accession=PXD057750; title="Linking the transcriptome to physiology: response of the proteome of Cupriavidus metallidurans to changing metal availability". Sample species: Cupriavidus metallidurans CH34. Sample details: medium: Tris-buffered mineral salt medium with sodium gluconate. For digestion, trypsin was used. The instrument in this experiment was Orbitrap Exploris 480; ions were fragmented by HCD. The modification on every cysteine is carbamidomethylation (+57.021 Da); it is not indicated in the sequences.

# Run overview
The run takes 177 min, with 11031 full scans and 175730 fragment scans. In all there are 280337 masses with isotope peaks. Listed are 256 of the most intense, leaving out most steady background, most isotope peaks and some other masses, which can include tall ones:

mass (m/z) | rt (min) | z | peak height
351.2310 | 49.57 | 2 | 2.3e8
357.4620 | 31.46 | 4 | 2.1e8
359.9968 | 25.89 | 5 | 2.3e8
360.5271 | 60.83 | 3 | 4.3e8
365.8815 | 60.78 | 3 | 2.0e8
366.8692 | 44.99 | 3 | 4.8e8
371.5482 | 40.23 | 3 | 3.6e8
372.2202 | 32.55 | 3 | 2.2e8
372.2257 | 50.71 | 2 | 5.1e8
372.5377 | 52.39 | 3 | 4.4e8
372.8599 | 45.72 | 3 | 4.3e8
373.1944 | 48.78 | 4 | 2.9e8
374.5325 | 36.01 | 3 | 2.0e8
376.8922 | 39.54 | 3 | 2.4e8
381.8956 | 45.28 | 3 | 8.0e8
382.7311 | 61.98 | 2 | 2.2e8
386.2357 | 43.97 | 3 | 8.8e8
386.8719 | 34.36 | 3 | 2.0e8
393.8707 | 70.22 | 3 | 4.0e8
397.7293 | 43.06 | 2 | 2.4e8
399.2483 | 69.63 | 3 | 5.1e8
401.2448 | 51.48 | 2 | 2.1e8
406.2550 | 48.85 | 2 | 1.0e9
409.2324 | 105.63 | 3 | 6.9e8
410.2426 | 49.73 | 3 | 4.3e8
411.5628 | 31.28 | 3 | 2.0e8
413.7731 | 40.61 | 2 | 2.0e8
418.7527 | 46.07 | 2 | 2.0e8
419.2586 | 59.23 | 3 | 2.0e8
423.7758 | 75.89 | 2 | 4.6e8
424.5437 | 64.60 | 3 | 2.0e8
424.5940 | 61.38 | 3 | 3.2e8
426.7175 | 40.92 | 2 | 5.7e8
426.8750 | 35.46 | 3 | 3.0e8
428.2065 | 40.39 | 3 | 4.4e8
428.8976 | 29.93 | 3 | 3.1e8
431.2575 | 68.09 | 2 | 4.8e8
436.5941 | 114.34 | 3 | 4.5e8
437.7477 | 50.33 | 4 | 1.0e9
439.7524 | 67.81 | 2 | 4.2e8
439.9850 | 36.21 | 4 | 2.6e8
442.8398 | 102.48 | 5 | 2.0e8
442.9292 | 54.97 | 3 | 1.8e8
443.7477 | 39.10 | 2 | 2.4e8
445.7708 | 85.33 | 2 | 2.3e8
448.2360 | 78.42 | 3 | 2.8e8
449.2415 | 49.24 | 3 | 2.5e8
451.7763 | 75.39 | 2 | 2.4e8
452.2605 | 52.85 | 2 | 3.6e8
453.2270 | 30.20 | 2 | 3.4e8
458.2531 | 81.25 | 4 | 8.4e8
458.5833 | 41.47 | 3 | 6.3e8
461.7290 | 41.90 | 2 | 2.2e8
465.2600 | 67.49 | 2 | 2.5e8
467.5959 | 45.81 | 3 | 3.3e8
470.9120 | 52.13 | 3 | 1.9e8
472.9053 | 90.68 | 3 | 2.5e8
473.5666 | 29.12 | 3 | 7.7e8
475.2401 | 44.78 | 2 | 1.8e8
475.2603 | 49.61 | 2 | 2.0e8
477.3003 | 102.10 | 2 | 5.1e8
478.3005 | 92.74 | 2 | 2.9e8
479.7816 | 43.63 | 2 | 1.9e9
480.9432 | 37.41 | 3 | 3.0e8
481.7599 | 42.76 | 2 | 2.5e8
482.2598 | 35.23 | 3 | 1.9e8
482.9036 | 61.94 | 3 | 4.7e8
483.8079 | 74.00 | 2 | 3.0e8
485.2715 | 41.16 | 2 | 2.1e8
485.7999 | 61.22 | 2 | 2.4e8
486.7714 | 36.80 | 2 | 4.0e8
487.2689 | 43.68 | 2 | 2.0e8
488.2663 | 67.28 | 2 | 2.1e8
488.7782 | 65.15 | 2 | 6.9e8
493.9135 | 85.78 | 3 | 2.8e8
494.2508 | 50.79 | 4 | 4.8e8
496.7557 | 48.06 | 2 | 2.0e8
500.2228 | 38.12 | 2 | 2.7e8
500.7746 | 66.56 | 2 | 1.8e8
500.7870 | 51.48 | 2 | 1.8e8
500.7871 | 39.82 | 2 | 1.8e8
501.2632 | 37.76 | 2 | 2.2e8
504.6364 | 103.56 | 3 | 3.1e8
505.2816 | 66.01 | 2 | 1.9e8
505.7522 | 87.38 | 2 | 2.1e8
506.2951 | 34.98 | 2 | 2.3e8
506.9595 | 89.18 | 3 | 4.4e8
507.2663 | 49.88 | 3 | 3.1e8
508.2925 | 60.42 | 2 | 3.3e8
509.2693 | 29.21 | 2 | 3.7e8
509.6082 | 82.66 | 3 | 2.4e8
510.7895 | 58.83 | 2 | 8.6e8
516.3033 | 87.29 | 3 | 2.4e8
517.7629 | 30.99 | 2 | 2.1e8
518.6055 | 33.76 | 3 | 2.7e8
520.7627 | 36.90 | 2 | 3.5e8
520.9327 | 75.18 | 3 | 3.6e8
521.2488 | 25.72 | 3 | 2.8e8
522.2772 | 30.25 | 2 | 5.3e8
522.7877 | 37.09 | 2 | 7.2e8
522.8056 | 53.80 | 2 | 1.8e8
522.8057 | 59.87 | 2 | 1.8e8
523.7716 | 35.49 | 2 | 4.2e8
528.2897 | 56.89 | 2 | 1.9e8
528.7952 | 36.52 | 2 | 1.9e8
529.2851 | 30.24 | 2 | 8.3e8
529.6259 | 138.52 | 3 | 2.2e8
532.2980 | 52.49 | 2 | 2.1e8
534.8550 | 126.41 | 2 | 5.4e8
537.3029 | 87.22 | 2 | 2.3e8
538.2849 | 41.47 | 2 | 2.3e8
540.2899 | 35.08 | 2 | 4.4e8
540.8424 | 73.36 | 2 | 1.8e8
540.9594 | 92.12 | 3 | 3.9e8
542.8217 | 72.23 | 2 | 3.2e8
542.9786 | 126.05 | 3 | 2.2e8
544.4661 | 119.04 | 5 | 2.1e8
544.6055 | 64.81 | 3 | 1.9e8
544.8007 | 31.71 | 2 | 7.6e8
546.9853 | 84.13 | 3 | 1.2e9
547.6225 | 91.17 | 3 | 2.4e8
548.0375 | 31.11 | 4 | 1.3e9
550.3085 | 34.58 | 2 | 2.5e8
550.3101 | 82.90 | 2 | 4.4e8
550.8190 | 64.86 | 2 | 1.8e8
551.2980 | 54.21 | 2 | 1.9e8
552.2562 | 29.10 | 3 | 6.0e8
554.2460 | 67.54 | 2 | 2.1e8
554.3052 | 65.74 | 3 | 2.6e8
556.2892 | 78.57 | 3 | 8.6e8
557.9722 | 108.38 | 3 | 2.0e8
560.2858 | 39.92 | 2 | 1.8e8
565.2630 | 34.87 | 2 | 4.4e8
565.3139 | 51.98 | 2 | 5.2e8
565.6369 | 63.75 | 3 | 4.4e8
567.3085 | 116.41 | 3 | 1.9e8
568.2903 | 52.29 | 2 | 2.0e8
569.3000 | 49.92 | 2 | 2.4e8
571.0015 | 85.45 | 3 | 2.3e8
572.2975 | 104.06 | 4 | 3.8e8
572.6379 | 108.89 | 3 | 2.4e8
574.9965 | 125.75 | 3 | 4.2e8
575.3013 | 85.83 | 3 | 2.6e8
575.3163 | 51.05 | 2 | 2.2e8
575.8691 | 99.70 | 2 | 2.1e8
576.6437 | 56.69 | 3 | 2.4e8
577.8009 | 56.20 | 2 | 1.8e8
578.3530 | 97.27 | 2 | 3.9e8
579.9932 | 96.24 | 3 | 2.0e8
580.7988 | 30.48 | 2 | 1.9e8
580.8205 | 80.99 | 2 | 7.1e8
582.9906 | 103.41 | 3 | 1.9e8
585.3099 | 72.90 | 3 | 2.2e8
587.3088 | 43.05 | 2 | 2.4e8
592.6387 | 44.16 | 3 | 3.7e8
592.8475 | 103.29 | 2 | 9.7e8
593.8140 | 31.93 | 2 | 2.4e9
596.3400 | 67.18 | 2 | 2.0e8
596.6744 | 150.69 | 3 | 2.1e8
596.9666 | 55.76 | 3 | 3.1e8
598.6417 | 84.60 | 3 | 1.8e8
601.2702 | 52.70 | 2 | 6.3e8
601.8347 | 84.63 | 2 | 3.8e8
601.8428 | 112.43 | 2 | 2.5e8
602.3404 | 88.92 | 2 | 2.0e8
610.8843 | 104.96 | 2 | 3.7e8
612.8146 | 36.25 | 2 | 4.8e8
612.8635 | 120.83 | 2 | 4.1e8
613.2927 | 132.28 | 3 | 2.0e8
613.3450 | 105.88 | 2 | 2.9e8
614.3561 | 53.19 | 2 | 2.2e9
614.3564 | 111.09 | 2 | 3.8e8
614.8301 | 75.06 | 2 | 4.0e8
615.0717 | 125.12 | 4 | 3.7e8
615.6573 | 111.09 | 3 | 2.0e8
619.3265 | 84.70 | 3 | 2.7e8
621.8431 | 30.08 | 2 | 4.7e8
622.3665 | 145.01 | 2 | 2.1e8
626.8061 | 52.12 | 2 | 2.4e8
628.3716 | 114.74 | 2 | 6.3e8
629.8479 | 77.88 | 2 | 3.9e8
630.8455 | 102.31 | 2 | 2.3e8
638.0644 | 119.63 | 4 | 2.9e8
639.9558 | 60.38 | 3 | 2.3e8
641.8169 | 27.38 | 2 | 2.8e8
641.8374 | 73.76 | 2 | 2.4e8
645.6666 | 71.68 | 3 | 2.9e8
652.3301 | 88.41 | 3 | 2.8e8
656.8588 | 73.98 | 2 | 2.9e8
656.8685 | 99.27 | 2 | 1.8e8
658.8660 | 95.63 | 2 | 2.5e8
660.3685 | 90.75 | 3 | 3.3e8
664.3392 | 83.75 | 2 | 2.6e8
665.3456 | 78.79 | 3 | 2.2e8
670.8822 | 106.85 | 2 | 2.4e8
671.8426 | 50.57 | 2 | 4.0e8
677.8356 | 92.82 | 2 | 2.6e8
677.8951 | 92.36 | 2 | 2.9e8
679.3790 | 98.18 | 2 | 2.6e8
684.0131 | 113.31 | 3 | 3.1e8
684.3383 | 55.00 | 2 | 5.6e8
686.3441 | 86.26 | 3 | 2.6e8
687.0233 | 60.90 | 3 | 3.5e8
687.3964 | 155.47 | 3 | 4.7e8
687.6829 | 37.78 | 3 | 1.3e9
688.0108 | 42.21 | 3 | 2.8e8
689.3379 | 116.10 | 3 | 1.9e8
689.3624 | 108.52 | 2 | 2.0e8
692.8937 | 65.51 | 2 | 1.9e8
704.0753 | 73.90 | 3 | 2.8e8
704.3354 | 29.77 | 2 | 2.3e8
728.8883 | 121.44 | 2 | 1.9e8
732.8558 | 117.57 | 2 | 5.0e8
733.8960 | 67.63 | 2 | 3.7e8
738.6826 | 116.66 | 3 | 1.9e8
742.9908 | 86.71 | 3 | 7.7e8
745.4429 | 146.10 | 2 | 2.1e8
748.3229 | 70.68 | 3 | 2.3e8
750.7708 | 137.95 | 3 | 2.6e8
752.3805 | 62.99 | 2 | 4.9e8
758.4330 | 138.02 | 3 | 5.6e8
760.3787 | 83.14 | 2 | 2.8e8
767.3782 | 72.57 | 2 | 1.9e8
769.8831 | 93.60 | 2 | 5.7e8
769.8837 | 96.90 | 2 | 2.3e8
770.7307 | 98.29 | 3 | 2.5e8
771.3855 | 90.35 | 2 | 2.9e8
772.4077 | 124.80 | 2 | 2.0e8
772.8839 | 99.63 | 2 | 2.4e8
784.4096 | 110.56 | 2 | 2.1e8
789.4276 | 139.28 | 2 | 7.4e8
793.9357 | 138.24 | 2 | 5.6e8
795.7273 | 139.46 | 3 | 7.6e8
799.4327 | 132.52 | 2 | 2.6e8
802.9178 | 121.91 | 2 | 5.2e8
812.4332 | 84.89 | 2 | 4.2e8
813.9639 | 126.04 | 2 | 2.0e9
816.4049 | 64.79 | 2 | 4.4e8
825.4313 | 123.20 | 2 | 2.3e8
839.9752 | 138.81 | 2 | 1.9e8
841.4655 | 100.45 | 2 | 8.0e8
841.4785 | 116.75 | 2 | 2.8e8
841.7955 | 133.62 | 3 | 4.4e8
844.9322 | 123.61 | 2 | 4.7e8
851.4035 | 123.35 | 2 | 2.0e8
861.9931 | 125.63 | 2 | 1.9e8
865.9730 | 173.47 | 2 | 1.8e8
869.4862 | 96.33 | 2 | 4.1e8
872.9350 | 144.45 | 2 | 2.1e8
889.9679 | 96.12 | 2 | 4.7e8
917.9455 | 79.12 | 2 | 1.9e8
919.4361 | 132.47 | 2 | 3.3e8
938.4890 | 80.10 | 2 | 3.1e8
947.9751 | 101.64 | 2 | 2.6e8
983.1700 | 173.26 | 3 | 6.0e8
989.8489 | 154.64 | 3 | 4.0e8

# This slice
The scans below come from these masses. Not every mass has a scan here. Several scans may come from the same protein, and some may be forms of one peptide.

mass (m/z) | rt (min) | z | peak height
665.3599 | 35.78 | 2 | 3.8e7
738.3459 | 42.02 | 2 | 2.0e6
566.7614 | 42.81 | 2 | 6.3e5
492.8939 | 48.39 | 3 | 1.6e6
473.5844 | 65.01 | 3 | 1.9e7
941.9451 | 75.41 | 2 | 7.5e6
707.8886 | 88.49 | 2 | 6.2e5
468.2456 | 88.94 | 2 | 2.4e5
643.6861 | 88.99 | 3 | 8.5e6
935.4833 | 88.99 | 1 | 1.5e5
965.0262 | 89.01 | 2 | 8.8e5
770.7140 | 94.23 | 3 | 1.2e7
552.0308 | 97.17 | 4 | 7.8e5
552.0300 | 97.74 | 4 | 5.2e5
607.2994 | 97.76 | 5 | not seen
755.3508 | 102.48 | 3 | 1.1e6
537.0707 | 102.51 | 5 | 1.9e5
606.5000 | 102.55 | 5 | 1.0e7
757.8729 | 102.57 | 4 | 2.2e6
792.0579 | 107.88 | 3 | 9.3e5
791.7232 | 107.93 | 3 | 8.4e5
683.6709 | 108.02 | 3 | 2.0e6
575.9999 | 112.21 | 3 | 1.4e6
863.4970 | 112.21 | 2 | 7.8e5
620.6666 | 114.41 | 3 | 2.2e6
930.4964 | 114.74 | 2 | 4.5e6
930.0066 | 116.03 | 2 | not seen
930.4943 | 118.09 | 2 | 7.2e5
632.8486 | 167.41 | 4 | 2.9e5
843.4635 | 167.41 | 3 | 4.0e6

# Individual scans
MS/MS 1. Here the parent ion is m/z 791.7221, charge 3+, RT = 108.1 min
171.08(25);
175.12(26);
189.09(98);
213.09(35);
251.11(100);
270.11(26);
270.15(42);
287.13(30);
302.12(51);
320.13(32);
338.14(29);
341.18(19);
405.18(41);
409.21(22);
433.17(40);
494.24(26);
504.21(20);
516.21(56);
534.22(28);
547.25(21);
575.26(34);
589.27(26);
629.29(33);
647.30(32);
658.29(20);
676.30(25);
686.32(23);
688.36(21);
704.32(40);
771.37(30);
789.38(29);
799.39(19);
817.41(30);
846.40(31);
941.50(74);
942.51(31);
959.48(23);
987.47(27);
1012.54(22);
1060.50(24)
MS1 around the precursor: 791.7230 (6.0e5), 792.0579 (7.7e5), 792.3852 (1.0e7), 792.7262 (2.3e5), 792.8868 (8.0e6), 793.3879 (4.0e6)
Proposed peptides:
1. AETEAEAAFAVN(deam)GVAPGVLAEEAR: about even
From: dTDP-4-dehydrorhamnose reductase (rfbD, Q1LJR9), if the peptide is right
Matched peaks: 175.12 y1; 688.36 y6; 941.50 y9; 1012.54 y10

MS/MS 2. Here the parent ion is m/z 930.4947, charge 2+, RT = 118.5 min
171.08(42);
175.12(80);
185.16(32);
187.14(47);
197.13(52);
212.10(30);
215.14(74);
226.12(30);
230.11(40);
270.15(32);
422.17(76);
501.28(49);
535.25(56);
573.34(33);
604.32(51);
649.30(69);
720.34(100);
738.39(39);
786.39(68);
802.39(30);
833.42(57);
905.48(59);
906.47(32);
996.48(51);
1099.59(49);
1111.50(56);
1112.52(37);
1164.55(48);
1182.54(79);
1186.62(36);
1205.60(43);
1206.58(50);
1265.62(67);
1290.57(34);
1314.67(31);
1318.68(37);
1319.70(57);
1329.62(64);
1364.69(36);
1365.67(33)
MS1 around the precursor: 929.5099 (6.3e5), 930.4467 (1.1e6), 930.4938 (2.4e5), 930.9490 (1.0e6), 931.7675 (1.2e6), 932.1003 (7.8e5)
Proposed peptides:
1. APTLLVTGSN(deam)GQVGFELR: more likely than not
From: dTDP-4-dehydrorhamnose reductase (rfbD, Q1LJR9), if the peptide is right
Matched peaks: 175.12 y1; 905.48 y8; 1164.55 y11; 1265.62 y12; 1364.69 y13; 270.15 b3

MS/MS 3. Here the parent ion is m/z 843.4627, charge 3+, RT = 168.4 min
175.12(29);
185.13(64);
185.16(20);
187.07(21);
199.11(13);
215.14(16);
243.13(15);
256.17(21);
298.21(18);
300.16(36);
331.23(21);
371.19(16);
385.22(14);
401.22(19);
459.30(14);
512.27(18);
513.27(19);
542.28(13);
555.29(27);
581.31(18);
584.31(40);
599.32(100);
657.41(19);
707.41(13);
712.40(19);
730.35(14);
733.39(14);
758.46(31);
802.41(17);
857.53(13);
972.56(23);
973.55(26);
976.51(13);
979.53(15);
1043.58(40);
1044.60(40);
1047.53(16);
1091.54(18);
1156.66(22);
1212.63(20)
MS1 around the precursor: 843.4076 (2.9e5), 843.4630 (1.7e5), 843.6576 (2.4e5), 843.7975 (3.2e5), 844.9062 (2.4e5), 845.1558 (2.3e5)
Proposed peptides:
1. VIADQFGAPTTASLIADVTAQIVAR: highly likely
From: dTDP-4-dehydrorhamnose reductase (rfbD, Q1LJR9)
Matched peaks: 175.12 y1; 657.41 y6; 758.46 y7; 857.53 y8; 972.56 y9; 1043.58 y10; 1156.66 y11; 802.41 b8; 185.16 a2; 298.21 int LIA; 300.16 int IAD; 973.55 y9 13C

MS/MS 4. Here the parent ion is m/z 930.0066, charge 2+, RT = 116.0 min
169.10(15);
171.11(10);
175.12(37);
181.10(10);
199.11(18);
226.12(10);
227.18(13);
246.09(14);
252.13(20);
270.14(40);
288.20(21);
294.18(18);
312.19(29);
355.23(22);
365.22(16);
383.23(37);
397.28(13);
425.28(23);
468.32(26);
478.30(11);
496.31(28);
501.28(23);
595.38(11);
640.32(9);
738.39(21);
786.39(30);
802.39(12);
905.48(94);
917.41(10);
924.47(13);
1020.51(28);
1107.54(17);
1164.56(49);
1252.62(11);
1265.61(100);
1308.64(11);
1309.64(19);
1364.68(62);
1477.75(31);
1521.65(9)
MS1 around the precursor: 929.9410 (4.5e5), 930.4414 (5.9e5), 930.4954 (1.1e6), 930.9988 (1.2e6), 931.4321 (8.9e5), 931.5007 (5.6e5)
Proposed peptides:
1. APTLLVTGSNGQVGFELR: highly likely
From: dTDP-4-dehydrorhamnose reductase (rfbD, Q1LJR9)
Matched peaks: 175.12 y1; 288.20 y2; 905.48 y8; 169.10 b2; 270.14 b3; 383.23 b4; 496.31 b5; 595.38 b6; 252.13 b3-H2O; 365.22 b4-H2O; 478.30 b5-H2O; 355.23 a4; 468.32 a5; 294.18 int PTL-H2O; 312.19 int PTL; 425.28 int PTLL

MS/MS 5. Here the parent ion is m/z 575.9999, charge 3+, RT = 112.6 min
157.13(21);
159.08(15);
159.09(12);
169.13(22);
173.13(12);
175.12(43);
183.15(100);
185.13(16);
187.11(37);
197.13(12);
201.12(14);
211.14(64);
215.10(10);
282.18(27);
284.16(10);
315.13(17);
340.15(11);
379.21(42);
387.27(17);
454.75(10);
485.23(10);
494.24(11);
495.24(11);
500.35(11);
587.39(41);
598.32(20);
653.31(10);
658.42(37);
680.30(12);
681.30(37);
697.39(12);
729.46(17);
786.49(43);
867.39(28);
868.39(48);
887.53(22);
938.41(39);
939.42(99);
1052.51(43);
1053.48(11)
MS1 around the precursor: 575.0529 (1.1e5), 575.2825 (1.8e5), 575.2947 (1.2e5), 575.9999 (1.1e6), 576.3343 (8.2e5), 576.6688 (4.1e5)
Proposed peptides:
1. LAGEQVVAATGAASLVLR: almost certain
From: dTDP-4-dehydrorhamnose reductase (rfbD, Q1LJR9)
Matched peaks: 175.12 y1; 387.27 y3; 500.35 y4; 587.39 y5; 658.42 y6; 729.46 y7; 786.49 y8; 887.53 y9; 185.13 b2; 598.32 b6; 697.39 b7; 157.13 a2; 315.13 int GEQ

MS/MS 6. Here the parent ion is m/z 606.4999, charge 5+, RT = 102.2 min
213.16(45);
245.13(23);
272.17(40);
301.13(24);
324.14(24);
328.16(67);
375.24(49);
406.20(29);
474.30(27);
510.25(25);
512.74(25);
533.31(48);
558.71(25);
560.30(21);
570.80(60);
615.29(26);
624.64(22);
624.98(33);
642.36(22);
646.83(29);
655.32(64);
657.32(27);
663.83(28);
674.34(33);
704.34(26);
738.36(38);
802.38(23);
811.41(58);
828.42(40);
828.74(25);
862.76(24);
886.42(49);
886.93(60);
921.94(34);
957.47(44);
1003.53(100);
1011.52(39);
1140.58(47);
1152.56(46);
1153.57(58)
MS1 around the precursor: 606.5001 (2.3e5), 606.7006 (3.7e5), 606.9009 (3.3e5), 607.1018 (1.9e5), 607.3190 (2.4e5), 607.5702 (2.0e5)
Proposed peptides:
1. EAFPTGVYHLAAGGETTWHGYATHVLSR: highly likely
From: dTDP-4-dehydrorhamnose reductase (rfbD, Q1LJR9)
Matched peaks: 375.24 y3; 474.30 y4; 1003.53 y9; 1140.58 y10; 570.80 y10++; 663.83 y11++; 510.25 y13+++; 886.42 y16++; 921.94 y17++; 957.47 y18++; 828.42 y23+++; 245.13 y2-NH3; 655.32 y11-NH3++

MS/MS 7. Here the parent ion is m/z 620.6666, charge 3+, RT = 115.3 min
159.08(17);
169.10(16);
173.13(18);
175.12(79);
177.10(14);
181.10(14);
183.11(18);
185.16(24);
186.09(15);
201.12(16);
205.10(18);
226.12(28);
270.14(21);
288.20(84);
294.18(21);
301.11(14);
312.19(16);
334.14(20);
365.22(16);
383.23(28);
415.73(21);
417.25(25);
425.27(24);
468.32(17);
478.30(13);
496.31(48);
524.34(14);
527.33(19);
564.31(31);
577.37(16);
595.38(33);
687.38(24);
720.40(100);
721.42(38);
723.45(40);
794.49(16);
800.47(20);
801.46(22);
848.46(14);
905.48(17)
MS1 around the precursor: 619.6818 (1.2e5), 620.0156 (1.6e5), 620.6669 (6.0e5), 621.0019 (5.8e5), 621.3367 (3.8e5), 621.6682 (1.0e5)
Against scan 4, the neutral mass is about 0.98 Da heavier. Shared peaks include that scan's b2, b3, b4, b5, b6, y1, y2 and y8.
Proposed peptides:
1. APTLLVTGSN(deam)GQVGFELR: highly likely
From: dTDP-4-dehydrorhamnose reductase (rfbD, Q1LJR9)
Matched peaks: 175.12 y1; 288.20 y2; 417.25 y3; 564.31 y4; 720.40 y6; 848.46 y7; 905.48 y8; 169.10 b2; 270.14 b3; 383.23 b4; 496.31 b5; 595.38 b6; 415.73 y7-H2O++; 365.22 b4-H2O; 478.30 b5-H2O; 577.37 b6-H2O; 468.32 a5; 159.08 int TG; 173.13 int VT-CO; 177.10 int GF-CO; 183.11 int VT-H2O; 186.09 int GQ; 201.12 int VT; 205.10 int GF; 294.18 int PTL-H2O; 301.11 int N(deam)GQ; 312.19 int PTL; 334.14 int GFE; 425.27 int PTLL; 524.34 int PTLLV

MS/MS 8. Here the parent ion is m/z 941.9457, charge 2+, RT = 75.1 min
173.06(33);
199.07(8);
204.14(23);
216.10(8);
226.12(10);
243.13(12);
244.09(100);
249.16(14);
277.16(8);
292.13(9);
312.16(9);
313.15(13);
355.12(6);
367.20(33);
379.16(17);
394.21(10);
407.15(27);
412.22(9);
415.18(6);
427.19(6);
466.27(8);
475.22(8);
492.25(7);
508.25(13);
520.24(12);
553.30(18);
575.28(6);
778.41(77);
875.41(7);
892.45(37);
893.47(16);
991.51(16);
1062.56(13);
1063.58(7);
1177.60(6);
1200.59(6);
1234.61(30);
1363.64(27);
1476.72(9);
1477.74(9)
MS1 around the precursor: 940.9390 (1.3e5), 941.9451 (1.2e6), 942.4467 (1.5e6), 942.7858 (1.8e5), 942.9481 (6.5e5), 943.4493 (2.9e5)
Proposed peptides:
1. DGAYLEGDAVNPQSVYGK: almost certain
From: dTDP-4-dehydrorhamnose reductase (rfbD, Q1LJR9)
Matched peaks: 204.14 y2; 367.20 y3; 466.27 y4; 553.30 y5; 778.41 y7; 892.45 y8; 991.51 y9; 1062.56 y10; 1177.60 y11; 1234.61 y12; 1363.64 y13; 1476.72 y14; 173.06 b2; 244.09 b3; 407.15 b4; 520.24 b5; 216.10 a3; 379.16 a4; 492.25 a5; 226.12 int PQ; 243.13 int LE; 249.16 int YL-CO; 277.16 int YL; 292.13 int GAY; 313.15 int PQS; 412.22 int PQSV; 415.18 int LEGD; 427.19 int NPQS; 575.28 int PQSVY

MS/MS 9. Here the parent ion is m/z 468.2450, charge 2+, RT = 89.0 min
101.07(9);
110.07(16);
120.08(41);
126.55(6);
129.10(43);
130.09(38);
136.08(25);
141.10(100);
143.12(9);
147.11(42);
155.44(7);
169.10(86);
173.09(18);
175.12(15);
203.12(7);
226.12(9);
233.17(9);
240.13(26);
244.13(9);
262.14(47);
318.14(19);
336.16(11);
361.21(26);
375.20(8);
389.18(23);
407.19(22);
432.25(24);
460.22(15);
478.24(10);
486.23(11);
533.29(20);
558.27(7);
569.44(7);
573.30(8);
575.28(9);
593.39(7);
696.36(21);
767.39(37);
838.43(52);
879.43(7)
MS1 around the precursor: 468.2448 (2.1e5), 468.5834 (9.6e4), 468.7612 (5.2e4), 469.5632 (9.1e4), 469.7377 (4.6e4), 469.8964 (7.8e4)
Proposed peptides:
1. PAAYTAVDK: almost certain
From: dTDP-4-dehydrorhamnose reductase (rfbD, Q1LJR9)
Matched peaks: 147.11 y1; 262.14 y2; 361.21 y3; 432.25 y4; 533.29 y5; 696.36 y6; 767.39 y7; 838.43 y8; 169.10 b2; 240.13 b3; 575.28 b6; 129.10 y1-H2O; 130.09 y1-NH3; 244.13 y2-H2O; 486.23 b5-H2O; 141.10 a2; 173.09 int TA; 407.19 int AAYT; 136.08 immonium Y

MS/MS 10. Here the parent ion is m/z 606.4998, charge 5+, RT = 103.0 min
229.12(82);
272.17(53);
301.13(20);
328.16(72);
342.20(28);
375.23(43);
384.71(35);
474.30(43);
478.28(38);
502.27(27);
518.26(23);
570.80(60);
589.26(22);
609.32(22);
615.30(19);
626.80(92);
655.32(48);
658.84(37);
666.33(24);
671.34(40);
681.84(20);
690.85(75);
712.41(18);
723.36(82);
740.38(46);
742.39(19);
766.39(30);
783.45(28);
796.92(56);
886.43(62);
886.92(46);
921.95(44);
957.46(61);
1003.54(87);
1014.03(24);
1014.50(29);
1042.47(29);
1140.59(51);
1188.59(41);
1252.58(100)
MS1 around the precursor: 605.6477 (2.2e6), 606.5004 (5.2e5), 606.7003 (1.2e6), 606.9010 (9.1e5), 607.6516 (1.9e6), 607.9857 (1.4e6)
The same precursor as scan 6. Shared peaks include that scan's y3, y4, y9, y10, y10++, y16++, y17++ and y18++.
Proposed peptides:
1. EAFPTGVYHLAAGGETTWHGYATHVLSR: highly likely
From: dTDP-4-dehydrorhamnose reductase (rfbD, Q1LJR9)
Matched peaks: 375.23 y3; 474.30 y4; 712.41 y6; 783.45 y7; 1003.54 y9; 502.27 y9++; 1140.59 y10; 570.80 y10++; 886.43 y16++; 921.95 y17++; 957.46 y18++; 655.32 y11-NH3++; 518.26 int PTGVY

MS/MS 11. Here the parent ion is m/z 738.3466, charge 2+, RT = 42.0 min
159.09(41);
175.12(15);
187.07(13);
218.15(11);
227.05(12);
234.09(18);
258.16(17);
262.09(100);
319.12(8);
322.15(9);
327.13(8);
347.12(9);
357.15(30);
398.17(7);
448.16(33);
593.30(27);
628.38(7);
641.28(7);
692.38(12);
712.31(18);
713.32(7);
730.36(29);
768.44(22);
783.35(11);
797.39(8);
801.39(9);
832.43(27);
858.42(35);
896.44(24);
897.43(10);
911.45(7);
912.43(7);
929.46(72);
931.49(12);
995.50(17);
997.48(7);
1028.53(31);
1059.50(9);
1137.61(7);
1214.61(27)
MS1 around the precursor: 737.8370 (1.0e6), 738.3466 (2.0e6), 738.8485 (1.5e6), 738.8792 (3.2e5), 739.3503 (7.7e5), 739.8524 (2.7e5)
Proposed peptides:
1. TCWVAGAHGGNFAK: almost certain
From: dTDP-4-dehydrorhamnose reductase (rfbD, Q1LJR9)
Matched peaks: 218.15 y2; 593.30 y6; 730.36 y7; 858.42 y9; 929.46 y10; 1028.53 y11; 1214.61 y12; 262.09 b2; 448.16 b3; 912.43 y10-NH3; 234.09 a2; 319.12 int CW-CO; 347.12 int CW; 159.09 immonium W

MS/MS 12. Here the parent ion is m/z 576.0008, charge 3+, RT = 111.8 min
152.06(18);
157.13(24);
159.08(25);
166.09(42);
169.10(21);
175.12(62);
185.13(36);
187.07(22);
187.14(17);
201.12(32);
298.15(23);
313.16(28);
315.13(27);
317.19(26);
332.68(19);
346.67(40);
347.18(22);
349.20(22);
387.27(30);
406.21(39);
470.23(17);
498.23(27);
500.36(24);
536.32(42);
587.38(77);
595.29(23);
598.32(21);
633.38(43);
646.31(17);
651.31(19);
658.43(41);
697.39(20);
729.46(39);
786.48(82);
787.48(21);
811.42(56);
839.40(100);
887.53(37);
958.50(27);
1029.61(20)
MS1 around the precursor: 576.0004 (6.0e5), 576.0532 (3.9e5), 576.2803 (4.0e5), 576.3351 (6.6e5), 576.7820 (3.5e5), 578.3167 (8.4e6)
Same precursor as scan 5. Recurring here: that scan's y1, y3, y4, y5, y6, y7, y8 and y9.
Proposed peptides:
1. LAGEQVVAATGAASLVLR: almost certain
From: dTDP-4-dehydrorhamnose reductase (rfbD, Q1LJR9)
Matched peaks: 175.12 y1; 387.27 y3; 500.36 y4; 587.38 y5; 658.43 y6; 729.46 y7; 786.48 y8; 887.53 y9; 1029.61 y11; 185.13 b2; 598.32 b6; 697.39 b7; 157.13 a2; 315.13 int GEQ

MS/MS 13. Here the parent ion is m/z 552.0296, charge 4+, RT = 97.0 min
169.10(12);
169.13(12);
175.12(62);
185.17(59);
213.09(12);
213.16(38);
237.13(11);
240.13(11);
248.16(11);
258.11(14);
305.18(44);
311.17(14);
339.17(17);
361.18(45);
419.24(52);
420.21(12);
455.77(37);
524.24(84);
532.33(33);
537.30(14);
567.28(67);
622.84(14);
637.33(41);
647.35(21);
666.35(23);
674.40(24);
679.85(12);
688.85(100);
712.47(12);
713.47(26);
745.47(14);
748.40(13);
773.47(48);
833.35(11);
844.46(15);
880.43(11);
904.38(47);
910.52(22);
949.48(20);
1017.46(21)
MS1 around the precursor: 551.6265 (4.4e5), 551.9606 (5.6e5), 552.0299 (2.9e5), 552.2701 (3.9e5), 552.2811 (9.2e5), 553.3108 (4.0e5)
Proposed peptides:
1. RLGSLFVHYSTDYVFDGTK: almost certain
From: dTDP-4-dehydrorhamnose reductase (rfbD, Q1LJR9)
Matched peaks: 248.16 y2; 305.18 y3; 420.21 y4; 567.28 y5; 666.35 y6; 674.40 b6; 773.47 b7; 910.52 b8; 455.77 b8++; 537.30 b9++; 688.85 b12++; 622.84 b11-NH3++; 679.85 b12-H2O++; 745.47 a7

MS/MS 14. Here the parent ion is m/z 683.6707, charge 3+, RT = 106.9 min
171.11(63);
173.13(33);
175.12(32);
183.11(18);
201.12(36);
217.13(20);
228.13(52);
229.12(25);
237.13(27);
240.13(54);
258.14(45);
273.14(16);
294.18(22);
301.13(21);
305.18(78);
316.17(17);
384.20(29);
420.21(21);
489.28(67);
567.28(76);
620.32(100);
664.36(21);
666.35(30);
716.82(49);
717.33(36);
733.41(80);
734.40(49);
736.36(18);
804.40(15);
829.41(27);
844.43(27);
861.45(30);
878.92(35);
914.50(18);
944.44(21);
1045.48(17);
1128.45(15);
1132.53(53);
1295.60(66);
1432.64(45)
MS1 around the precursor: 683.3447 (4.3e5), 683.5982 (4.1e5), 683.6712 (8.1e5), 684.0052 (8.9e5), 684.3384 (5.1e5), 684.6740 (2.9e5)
Relative to scan 13, this peptide measures about 156.10 Da lighter. Recurring here: scan 13's y3, y4, y5 and y6.
Proposed peptides:
1. LGSLFVHYSTDYVFDGTK: almost certain
From: dTDP-4-dehydrorhamnose reductase (rfbD, Q1LJR9)
Matched peaks: 305.18 y3; 420.21 y4; 567.28 y5; 666.35 y6; 829.41 y7; 944.44 y8; 1045.48 y9; 1132.53 y10; 1295.60 y11; 1432.64 y12; 716.82 y12++; 171.11 b2; 258.14 b3; 240.13 b3-H2O; 173.13 int SL-CO; 183.11 int SL-H2O; 201.12 int SL; 237.13 int VH; 273.14 int HY-CO; 301.13 int HY; 384.20 int FVH

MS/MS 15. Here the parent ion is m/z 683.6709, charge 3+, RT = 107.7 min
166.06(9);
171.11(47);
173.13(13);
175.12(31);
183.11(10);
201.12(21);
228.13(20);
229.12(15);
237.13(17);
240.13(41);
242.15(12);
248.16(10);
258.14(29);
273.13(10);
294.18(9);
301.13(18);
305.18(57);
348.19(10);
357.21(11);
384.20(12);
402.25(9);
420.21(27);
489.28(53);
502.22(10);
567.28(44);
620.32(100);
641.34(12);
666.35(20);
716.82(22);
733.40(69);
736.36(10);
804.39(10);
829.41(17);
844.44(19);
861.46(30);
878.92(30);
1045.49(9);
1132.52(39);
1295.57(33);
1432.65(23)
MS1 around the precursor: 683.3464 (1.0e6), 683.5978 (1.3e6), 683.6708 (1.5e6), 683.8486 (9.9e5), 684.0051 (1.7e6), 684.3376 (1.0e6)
The same precursor as scan 14. Recurring here: that scan's y5, y6, y7, y9, y10, y11, y12 and y12++.
Proposed peptides:
1. LGSLFVHYSTDYVFDGTK: almost certain
From: dTDP-4-dehydrorhamnose reductase (rfbD, Q1LJR9)
Matched peaks: 248.16 y2; 305.18 y3; 420.21 y4; 567.28 y5; 666.35 y6; 829.41 y7; 1045.49 y9; 1132.52 y10; 1295.57 y11; 1432.65 y12; 716.82 y12++; 171.11 b2; 258.14 b3; 240.13 b3-H2O; 173.13 int SL-CO; 183.11 int SL-H2O; 201.12 int SL; 237.13 int VH; 273.13 int HY-CO; 301.13 int HY; 348.19 int SLF; 384.20 int FVH

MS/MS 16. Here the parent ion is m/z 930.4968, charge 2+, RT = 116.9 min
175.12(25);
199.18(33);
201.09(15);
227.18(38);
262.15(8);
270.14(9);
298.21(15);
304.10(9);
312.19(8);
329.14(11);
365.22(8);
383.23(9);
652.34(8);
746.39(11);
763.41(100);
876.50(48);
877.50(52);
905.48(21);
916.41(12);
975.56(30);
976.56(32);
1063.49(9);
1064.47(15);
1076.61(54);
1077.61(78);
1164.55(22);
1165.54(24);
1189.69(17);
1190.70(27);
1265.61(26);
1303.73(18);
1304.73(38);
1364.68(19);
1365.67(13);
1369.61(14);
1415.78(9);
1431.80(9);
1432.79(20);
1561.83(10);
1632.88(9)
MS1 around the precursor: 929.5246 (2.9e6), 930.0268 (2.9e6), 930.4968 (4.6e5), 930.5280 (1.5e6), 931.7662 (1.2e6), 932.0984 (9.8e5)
The same neutral mass as scan 7, in a different charge state, but 2 min later. Shared peaks include that scan's b3, b4, y1 and y8.
Proposed peptides:
1. APTLLVTGSN(deam)GQVGFELR: highly likely
From: dTDP-4-dehydrorhamnose reductase (rfbD, Q1LJR9)
Matched peaks: 175.12 y1; 905.48 y8; 1164.55 y11; 1265.61 y12; 1364.68 y13; 270.14 b3; 383.23 b4; 365.22 b4-H2O

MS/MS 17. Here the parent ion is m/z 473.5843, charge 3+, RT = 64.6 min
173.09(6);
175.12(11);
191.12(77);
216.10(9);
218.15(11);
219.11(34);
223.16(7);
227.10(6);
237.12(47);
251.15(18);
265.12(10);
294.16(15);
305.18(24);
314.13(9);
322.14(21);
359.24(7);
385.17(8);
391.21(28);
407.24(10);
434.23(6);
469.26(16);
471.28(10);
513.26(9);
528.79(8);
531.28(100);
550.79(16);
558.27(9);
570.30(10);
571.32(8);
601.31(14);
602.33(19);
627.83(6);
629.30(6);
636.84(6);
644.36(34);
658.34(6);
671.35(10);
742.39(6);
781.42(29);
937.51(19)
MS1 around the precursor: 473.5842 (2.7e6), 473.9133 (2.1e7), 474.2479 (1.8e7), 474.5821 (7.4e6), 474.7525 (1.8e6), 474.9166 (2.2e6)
Proposed peptides:
1. SQFDLTRPDALR: highly likely
From: dTDP-4-dehydrorhamnose reductase (rfbD, Q1LJR9)
Matched peaks: 175.12 y1; 359.24 y3; 571.32 y5; 471.28 y8++; 528.79 y9++; 602.33 y10++; 216.10 b2
Apparently also in the isolation window: FATYGVHLPESAK (3+, m/z 473.91): 218.15 y2; 219.11 b2; 305.18 y3; 434.23 y4; 531.28 y5; 644.36 y6; 781.42 y7; 937.51 y9

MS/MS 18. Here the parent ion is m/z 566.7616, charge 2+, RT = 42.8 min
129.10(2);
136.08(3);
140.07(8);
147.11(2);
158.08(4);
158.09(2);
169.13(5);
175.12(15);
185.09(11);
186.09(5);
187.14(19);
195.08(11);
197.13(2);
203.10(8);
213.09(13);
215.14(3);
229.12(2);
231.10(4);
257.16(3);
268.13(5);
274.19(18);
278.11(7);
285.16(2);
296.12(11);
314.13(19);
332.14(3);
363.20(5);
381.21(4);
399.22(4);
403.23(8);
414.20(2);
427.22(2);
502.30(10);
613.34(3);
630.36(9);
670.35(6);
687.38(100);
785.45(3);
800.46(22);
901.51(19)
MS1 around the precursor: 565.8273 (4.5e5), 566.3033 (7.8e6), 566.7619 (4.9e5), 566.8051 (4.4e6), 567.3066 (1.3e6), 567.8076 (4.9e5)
Proposed peptides:
1. STDYVFDGTK: about even
From: dTDP-4-dehydrorhamnose reductase (rfbD, Q1LJR9), if the peptide is right
Matched peaks: 147.11 y1; 129.10 y1-H2O; 136.08 immonium Y

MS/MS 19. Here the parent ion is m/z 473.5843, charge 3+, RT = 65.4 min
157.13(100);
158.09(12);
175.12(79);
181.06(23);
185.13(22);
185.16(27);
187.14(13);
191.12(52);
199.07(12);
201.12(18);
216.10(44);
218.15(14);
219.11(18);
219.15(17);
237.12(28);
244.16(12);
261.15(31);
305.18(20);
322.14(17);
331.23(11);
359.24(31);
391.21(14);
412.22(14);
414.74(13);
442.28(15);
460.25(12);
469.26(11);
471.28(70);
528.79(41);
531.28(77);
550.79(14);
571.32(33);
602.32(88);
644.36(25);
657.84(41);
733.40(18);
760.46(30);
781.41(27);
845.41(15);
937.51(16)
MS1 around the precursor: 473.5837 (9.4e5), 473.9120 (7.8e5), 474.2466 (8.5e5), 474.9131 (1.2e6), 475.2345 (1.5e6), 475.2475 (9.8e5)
Same precursor as scan 17. Recurring here: scan 17's b2, y1, y3, y5, y8++, y9++ and y10++.
Proposed peptides:
1. SQFDLTRPDALR: almost certain
From: dTDP-4-dehydrorhamnose reductase (rfbD, Q1LJR9)
Matched peaks: 175.12 y1; 359.24 y3; 571.32 y5; 414.74 y7++; 471.28 y8++; 528.79 y9++; 602.32 y10++; 216.10 b2; 158.09 y1-NH3; 657.84 y11-NH3++; 199.07 b2-NH3

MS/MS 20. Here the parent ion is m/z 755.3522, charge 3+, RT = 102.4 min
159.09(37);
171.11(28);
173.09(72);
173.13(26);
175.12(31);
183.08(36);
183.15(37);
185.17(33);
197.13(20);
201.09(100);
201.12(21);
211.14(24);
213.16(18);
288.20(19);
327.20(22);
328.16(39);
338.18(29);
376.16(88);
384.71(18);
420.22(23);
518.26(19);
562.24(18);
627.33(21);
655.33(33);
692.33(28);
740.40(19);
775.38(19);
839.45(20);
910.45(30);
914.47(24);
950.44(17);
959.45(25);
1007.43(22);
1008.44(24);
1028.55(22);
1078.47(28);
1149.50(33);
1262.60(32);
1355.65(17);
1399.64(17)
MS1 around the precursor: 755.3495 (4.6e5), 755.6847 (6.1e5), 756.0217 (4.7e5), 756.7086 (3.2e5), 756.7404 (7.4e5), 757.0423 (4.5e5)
Proposed peptides:
1. EAFPTGVYHLAAGGETTWHGY: highly likely
From: dTDP-4-dehydrorhamnose reductase (rfbD, Q1LJR9)
Matched peaks: 376.16 y3; 562.24 y4; 1007.43 y9; 1078.47 y10; 1149.50 y11; 1262.60 y12; 1399.64 y13; 201.09 b2; 183.08 b2-H2O; 173.09 a2; 518.26 int PTGVY; 159.09 immonium W; 1008.44 y9 13C

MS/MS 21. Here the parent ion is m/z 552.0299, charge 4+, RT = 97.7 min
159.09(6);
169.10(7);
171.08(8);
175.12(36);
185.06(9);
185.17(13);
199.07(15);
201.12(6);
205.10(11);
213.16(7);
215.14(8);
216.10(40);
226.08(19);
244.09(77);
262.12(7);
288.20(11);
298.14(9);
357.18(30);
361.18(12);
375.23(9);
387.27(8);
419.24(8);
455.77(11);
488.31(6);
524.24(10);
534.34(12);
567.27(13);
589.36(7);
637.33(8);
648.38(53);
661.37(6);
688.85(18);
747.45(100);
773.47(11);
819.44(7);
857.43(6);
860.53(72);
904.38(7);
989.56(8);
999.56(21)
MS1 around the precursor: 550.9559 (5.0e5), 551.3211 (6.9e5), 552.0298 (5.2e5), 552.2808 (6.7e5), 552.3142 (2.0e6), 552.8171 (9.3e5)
Same precursor as scan 13. Recurring here: scan 13's b7, b8++, b12++ and y5.
Proposed peptides:
1. RLGSLFVHYSTDYVFDGTK: about even
From: dTDP-4-dehydrorhamnose reductase (rfbD, Q1LJR9), if the peptide is right
Matched peaks: 567.27 y5; 773.47 b7; 455.77 b8++; 688.85 b12++
Apparently also in the isolation window: NEIVNFVLR (2+, m/z 552.31): 175.12 y1; 244.09 b2; 288.20 y2; 357.18 b3; 387.27 y3; 534.34 y4; 648.38 y5; 747.45 y6; 860.53 y7

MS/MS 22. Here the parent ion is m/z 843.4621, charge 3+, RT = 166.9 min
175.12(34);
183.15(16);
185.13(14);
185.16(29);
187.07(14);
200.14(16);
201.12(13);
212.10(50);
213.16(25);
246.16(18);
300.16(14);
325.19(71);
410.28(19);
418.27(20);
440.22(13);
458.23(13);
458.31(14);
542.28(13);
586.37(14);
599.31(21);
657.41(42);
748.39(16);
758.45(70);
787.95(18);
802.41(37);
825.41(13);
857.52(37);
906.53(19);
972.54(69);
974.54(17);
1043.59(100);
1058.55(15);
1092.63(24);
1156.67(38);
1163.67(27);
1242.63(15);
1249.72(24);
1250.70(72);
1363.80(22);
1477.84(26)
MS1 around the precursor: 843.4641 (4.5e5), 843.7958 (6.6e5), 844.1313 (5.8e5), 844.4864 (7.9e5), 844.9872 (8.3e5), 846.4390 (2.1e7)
Same precursor as scan 3, but 2 min earlier. Shared peaks include scan 3's b8, y1, y6, y7, y8, y9, y10 and y11.
Proposed peptides:
1. VIADQFGAPTTASLIADVTAQIVAR: almost certain
From: dTDP-4-dehydrorhamnose reductase (rfbD, Q1LJR9)
Matched peaks: 175.12 y1; 246.16 y2; 458.31 y4; 586.37 y5; 657.41 y6; 758.45 y7; 857.52 y8; 972.54 y9; 1043.59 y10; 1156.67 y11; 213.16 b2; 802.41 b8; 185.16 a2; 185.13 int IA; 187.07 int AD; 201.12 int SL; 300.16 int IAD

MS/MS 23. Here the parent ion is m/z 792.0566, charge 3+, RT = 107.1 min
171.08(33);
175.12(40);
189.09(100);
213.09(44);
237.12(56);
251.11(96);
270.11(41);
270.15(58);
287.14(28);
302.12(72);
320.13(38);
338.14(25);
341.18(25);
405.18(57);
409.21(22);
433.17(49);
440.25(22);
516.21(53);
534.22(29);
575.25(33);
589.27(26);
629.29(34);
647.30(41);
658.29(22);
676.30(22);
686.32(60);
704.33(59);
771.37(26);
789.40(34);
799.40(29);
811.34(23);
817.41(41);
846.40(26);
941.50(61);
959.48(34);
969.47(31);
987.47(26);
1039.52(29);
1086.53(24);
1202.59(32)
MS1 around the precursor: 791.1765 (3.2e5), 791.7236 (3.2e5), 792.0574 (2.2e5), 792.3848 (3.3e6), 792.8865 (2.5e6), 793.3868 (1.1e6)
Proposed peptides:
1. AETEAEAAFAVN(deam)GVAPGVLAEEAR picked at isotope +1: about even
From: dTDP-4-dehydrorhamnose reductase (rfbD, Q1LJR9), if the peptide is right
Matched peaks: 175.12 y1; 941.50 y9

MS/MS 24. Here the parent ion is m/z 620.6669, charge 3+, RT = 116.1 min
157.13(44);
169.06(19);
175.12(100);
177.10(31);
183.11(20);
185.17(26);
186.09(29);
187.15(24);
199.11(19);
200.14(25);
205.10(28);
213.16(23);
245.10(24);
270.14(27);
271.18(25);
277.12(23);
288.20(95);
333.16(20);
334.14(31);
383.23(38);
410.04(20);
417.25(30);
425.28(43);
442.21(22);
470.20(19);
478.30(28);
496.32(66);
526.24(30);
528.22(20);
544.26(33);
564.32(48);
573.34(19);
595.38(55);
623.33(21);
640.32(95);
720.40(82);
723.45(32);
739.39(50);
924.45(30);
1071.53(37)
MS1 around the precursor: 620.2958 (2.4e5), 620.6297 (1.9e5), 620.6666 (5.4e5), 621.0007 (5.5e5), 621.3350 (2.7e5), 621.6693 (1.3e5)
The same neutral mass as scan 16, at another charge. Recurring here: scan 16's b3, b4 and y1.
Proposed peptides:
1. APTLLVTGSN(deam)GQVGFELR: highly likely
From: dTDP-4-dehydrorhamnose reductase (rfbD, Q1LJR9)
Matched peaks: 175.12 y1; 288.20 y2; 417.25 y3; 564.32 y4; 720.40 y6; 739.39 y14++; 270.14 b3; 383.23 b4; 496.32 b5; 595.38 b6; 271.18 y2-NH3; 478.30 b5-H2O; 177.10 int GF-CO; 185.17 int LV-CO; 186.09 int GQ; 205.10 int GF; 213.16 int LV; 277.12 int FE; 334.14 int GFE; 425.28 int PTLL

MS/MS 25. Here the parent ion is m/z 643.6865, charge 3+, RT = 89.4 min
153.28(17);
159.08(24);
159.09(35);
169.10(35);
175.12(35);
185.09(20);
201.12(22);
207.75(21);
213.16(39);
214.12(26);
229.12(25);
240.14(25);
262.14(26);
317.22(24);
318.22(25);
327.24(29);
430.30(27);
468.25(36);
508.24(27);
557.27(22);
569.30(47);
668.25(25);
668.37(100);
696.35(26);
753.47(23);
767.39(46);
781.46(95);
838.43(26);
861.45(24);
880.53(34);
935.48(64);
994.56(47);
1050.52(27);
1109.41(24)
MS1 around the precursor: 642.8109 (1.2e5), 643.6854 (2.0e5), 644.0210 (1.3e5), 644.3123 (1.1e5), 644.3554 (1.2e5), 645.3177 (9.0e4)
Relative to scan 9, the neutral mass is about 993.56 Da heavier. Shared peaks include that scan's y2, y6, y7 and y8.
Proposed peptides:
1. SIRPDVIVNPAAYTAVDK: almost certain
From: dTDP-4-dehydrorhamnose reductase (rfbD, Q1LJR9)
Matched peaks: 262.14 y2; 696.35 y6; 767.39 y7; 838.43 y8; 935.48 y9; 468.25 y9++; 201.12 b2; 569.30 b5; 668.37 b6; 781.46 b7; 880.53 b8; 994.56 b9; 169.10 int PA; 213.16 int VI; 214.12 int VN; 240.14 int PAA

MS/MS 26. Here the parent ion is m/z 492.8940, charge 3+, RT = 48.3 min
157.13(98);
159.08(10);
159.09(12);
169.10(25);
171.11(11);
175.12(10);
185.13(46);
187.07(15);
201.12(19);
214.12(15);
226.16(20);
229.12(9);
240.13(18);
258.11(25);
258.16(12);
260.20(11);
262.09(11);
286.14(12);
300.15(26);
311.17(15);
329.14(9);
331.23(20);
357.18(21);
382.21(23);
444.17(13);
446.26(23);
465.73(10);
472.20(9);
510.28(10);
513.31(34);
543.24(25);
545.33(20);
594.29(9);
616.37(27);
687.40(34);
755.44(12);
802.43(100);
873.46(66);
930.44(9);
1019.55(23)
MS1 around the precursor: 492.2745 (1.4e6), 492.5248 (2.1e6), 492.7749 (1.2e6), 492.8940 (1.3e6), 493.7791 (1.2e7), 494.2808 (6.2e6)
Proposed peptides:
1. TCWVAGAHGGN(deam)FAK: less likely
From: dTDP-4-dehydrorhamnose reductase (rfbD, Q1LJR9), if the peptide is right
Matched peaks: 594.29 y6; 930.44 y10; 465.73 y10++; 262.09 b2; 201.12 y2-NH3; 159.09 immonium W

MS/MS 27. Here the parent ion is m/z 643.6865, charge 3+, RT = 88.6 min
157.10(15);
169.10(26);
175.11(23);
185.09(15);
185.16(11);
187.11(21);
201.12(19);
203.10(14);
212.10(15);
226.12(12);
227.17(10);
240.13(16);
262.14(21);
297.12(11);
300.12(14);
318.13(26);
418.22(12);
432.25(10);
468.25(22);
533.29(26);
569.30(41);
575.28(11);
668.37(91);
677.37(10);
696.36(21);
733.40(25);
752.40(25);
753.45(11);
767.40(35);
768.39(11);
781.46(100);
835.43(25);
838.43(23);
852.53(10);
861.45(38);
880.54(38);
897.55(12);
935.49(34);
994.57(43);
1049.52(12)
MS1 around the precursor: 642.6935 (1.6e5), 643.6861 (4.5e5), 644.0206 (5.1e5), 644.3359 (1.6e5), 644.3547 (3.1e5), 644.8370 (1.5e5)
Same precursor as scan 25. The peaks in common include that scan's b8, b9, y2, y6, y7, y8, y9 and y9++.
Proposed peptides:
1. SIRPDVIVNPAAYTAVDK: almost certain
From: dTDP-4-dehydrorhamnose reductase (rfbD, Q1LJR9)
Matched peaks: 262.14 y2; 432.25 y4; 533.29 y5; 696.36 y6; 767.40 y7; 838.43 y8; 935.49 y9; 468.25 y9++; 1049.52 y10; 201.12 b2; 569.30 b5; 668.37 b6; 781.46 b7; 880.54 b8; 994.57 b9; 852.53 a8; 169.10 int PA; 212.10 int NP; 240.13 int PAA

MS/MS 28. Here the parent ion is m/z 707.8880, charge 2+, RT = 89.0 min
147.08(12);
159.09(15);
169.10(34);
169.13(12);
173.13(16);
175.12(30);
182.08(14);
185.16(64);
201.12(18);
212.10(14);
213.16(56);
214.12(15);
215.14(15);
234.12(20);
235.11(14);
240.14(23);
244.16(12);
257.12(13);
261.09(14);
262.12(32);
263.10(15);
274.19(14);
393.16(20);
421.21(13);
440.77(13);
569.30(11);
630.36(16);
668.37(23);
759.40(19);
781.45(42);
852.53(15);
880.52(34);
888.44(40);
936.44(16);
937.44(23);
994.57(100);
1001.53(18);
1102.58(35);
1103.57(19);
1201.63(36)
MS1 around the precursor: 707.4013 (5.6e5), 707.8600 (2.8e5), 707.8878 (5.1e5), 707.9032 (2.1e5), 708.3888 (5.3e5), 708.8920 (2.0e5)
Against scan 25, this peptide measures about 514.28 Da lighter. Shared peaks include scan 25's b2, b5, b6, b7, b8 and b9. Moved by the same mass: scan 25's y9 to 421.21 (y4 here).
Proposed peptides:
1. SIRPDVIVNPAAY: almost certain
From: dTDP-4-dehydrorhamnose reductase (rfbD, Q1LJR9)
Matched peaks: 182.08 y1; 421.21 y4; 201.12 b2; 569.30 b5; 668.37 b6; 781.45 b7; 880.52 b8; 440.77 b8++; 994.57 b9; 235.11 y2-H2O; 173.13 a2; 852.53 a8; 240.14 int PAA

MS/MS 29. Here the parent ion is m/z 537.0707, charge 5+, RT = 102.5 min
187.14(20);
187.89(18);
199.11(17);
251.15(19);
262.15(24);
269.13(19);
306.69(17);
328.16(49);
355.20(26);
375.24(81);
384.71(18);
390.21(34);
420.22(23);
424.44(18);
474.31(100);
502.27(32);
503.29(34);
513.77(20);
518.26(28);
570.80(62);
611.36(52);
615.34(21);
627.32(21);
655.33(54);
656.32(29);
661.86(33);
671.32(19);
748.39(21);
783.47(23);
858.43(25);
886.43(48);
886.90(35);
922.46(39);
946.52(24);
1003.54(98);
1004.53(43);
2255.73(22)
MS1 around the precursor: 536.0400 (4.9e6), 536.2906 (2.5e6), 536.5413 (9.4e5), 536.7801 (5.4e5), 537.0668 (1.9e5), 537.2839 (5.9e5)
Compared with scan 10, this peptide measures about 347.15 Da lighter. Shared peaks include scan 10's y3, y4, y9, y9++, y10++ and y16++.
Proposed peptides:
1. PTGVYHLAAGGETTWHGYATHVLSR: almost certain
From: dTDP-4-dehydrorhamnose reductase (rfbD, Q1LJR9)
Matched peaks: 262.15 y2; 375.24 y3; 474.31 y4; 611.36 y5; 946.52 y8; 1003.54 y9; 502.27 y9++; 570.80 y10++; 886.43 y16++; 199.11 b2; 355.20 b4; 518.26 b5; 655.33 b6; 328.16 b6++; 384.71 b7++; 420.22 b8++; 251.15 int HL

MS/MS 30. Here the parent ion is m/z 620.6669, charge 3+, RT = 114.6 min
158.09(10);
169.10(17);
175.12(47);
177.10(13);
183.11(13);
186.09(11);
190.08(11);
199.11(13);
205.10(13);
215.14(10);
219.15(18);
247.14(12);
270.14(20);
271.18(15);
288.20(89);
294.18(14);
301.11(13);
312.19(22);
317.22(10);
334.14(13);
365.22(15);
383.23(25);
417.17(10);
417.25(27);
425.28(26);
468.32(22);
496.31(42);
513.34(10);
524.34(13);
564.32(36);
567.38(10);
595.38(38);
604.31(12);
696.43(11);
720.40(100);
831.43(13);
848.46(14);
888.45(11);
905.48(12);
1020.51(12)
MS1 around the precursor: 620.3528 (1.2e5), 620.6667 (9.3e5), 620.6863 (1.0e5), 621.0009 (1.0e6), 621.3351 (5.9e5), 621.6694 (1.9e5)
Same precursor as scan 24, but 2 min earlier. The peaks in common include that scan's b4, b5, b6, y1, y2, y3, y4 and y6.
Proposed peptides:
1. APTLLVTGSN(deam)GQVGFELR: almost certain
From: dTDP-4-dehydrorhamnose reductase (rfbD, Q1LJR9)
Matched peaks: 175.12 y1; 288.20 y2; 417.25 y3; 564.32 y4; 720.40 y6; 848.46 y7; 905.48 y8; 1020.51 y9; 169.10 b2; 270.14 b3; 383.23 b4; 496.31 b5; 595.38 b6; 696.43 b7; 158.09 y1-NH3; 271.18 y2-NH3; 604.31 y5-NH3; 831.43 y7-NH3; 888.45 y8-NH3; 365.22 b4-H2O; 468.32 a5; 567.38 a6; 177.10 int GF-CO; 186.09 int GQ; 199.11 int PT; 205.10 int GF; 215.14 int TL; 294.18 int PTL-H2O; 301.11 int N(deam)GQ; 312.19 int PTL; 334.14 int GFE; 425.28 int PTLL; 524.34 int PTLLV

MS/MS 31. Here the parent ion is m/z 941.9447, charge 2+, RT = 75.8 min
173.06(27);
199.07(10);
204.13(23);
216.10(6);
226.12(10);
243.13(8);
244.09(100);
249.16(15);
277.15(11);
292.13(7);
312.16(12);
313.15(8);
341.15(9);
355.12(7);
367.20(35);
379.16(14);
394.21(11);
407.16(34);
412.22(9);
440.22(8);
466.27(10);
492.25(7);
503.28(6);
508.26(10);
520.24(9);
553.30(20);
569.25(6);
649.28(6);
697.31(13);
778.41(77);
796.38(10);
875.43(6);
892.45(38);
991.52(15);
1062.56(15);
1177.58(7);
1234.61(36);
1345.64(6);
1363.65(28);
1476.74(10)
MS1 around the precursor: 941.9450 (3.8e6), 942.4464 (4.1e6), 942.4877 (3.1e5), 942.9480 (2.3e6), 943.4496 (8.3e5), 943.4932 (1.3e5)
Same precursor as scan 8. Recurring here: that scan's y7, y8, y9, y10, y11, y12, y13 and y14.
Proposed peptides:
1. DGAYLEGDAVNPQSVYGK: almost certain
From: dTDP-4-dehydrorhamnose reductase (rfbD, Q1LJR9)
Matched peaks: 204.13 y2; 367.20 y3; 466.27 y4; 553.30 y5; 778.41 y7; 892.45 y8; 991.52 y9; 1062.56 y10; 1177.58 y11; 1234.61 y12; 1363.65 y13; 1476.74 y14; 173.06 b2; 244.09 b3; 407.16 b4; 520.24 b5; 649.28 b6; 875.43 y8-NH3; 1345.64 y13-H2O; 216.10 a3; 379.16 a4; 492.25 a5; 226.12 int PQ; 243.13 int LE; 249.16 int YL-CO; 277.15 int YL; 292.13 int GAY; 313.15 int PQS

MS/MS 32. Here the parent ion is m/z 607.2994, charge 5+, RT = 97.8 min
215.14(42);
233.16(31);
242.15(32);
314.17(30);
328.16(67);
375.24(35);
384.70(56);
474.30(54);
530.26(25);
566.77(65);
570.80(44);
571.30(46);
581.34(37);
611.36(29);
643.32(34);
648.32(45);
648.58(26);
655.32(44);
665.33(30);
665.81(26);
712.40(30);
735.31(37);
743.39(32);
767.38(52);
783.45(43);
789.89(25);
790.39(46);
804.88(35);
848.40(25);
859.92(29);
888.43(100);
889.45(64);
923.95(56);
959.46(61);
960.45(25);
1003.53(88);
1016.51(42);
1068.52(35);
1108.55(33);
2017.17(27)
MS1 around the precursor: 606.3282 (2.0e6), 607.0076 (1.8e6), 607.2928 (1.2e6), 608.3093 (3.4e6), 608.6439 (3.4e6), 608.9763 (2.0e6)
Proposed peptides:
1. EAFPTGVYHLAAGGETTW(kyn)HGYATHVLSR: less likely
From: dTDP-4-dehydrorhamnose reductase (rfbD, Q1LJR9), if the peptide is right
Matched peaks: 375.24 y3; 474.30 y4; 611.36 y5; 712.40 y6; 783.45 y7; 1003.53 y9; 570.80 y10++; 859.92 y15++; 888.43 y16++; 923.95 y17++; 959.46 y18++; 655.32 int PTGVYH; 571.30 y10++ 13C

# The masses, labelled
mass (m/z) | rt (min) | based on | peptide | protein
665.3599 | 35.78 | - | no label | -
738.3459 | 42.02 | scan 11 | TCWVAGAHGGNFAK | rfbD
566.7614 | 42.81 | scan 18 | STDYVFDGTK (only a guess) | rfbD, if the peptide is right
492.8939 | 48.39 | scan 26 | TCWVAGAHGGN(deam)FAK (only a guess) | rfbD, if the peptide is right
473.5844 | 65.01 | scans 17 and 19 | SQFDLTRPDALR | rfbD
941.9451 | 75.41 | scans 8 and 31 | DGAYLEGDAVNPQSVYGK | rfbD
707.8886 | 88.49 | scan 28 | SIRPDVIVNPAAY | rfbD
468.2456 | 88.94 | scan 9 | PAAYTAVDK | rfbD
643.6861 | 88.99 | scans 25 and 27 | SIRPDVIVNPAAYTAVDK | rfbD
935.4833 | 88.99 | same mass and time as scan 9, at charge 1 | PAAYTAVDK | rfbD
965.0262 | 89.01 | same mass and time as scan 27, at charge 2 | SIRPDVIVNPAAYTAVDK | rfbD
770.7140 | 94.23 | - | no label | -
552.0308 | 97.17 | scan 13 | RLGSLFVHYSTDYVFDGTK | rfbD
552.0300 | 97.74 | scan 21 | RLGSLFVHYSTDYVFDGTK (uncertain) | rfbD, if the peptide is right
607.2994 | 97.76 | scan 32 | EAFPTGVYHLAAGGETTW(kyn)HGYATHVLSR (only a guess) | rfbD, if the peptide is right
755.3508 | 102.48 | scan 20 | EAFPTGVYHLAAGGETTWHGY | rfbD
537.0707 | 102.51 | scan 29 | PTGVYHLAAGGETTWHGYATHVLSR | rfbD
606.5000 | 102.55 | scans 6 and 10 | EAFPTGVYHLAAGGETTWHGYATHVLSR | rfbD
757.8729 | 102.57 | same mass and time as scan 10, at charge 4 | EAFPTGVYHLAAGGETTWHGYATHVLSR | rfbD
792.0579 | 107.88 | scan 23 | AETEAEAAFAVN(deam)GVAPGVLAEEAR picked at isotope +1 (only a guess) | rfbD, if the peptide is right
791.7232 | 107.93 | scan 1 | AETEAEAAFAVN(deam)GVAPGVLAEEAR (uncertain) | rfbD, if the peptide is right
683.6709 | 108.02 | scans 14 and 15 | LGSLFVHYSTDYVFDGTK | rfbD
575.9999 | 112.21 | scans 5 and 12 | LAGEQVVAATGAASLVLR | rfbD
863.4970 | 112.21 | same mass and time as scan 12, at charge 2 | LAGEQVVAATGAASLVLR | rfbD
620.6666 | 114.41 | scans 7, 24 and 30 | APTLLVTGSN(deam)GQVGFELR | rfbD
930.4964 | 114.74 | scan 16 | APTLLVTGSN(deam)GQVGFELR | rfbD
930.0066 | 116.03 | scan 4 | APTLLVTGSNGQVGFELR | rfbD
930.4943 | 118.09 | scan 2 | APTLLVTGSN(deam)GQVGFELR (uncertain) | rfbD, if the peptide is right
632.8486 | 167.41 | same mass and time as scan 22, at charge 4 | VIADQFGAPTTASLIADVTAQIVAR | rfbD
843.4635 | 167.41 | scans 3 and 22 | VIADQFGAPTTASLIADVTAQIVAR | rfbD

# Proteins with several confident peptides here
- Scans 3, 4, 5, 6, 7, 8, 9, 10, 11, 12, 13, 14, 15, 16, 17, 19, 20, 22, 24, 25, 27, 28, 29, 30 and 31: 14 peptides of dTDP-4-dehydrorhamnose reductase (rfbD, Q1LJR9). These scans cover residues 8-25, 40-51, 56-73, 98-134, 137-168, 182-206 and 215-242 of its 306 residues. Scans 1, 2, 18, 21, 23, 26 and 32 may belong here too.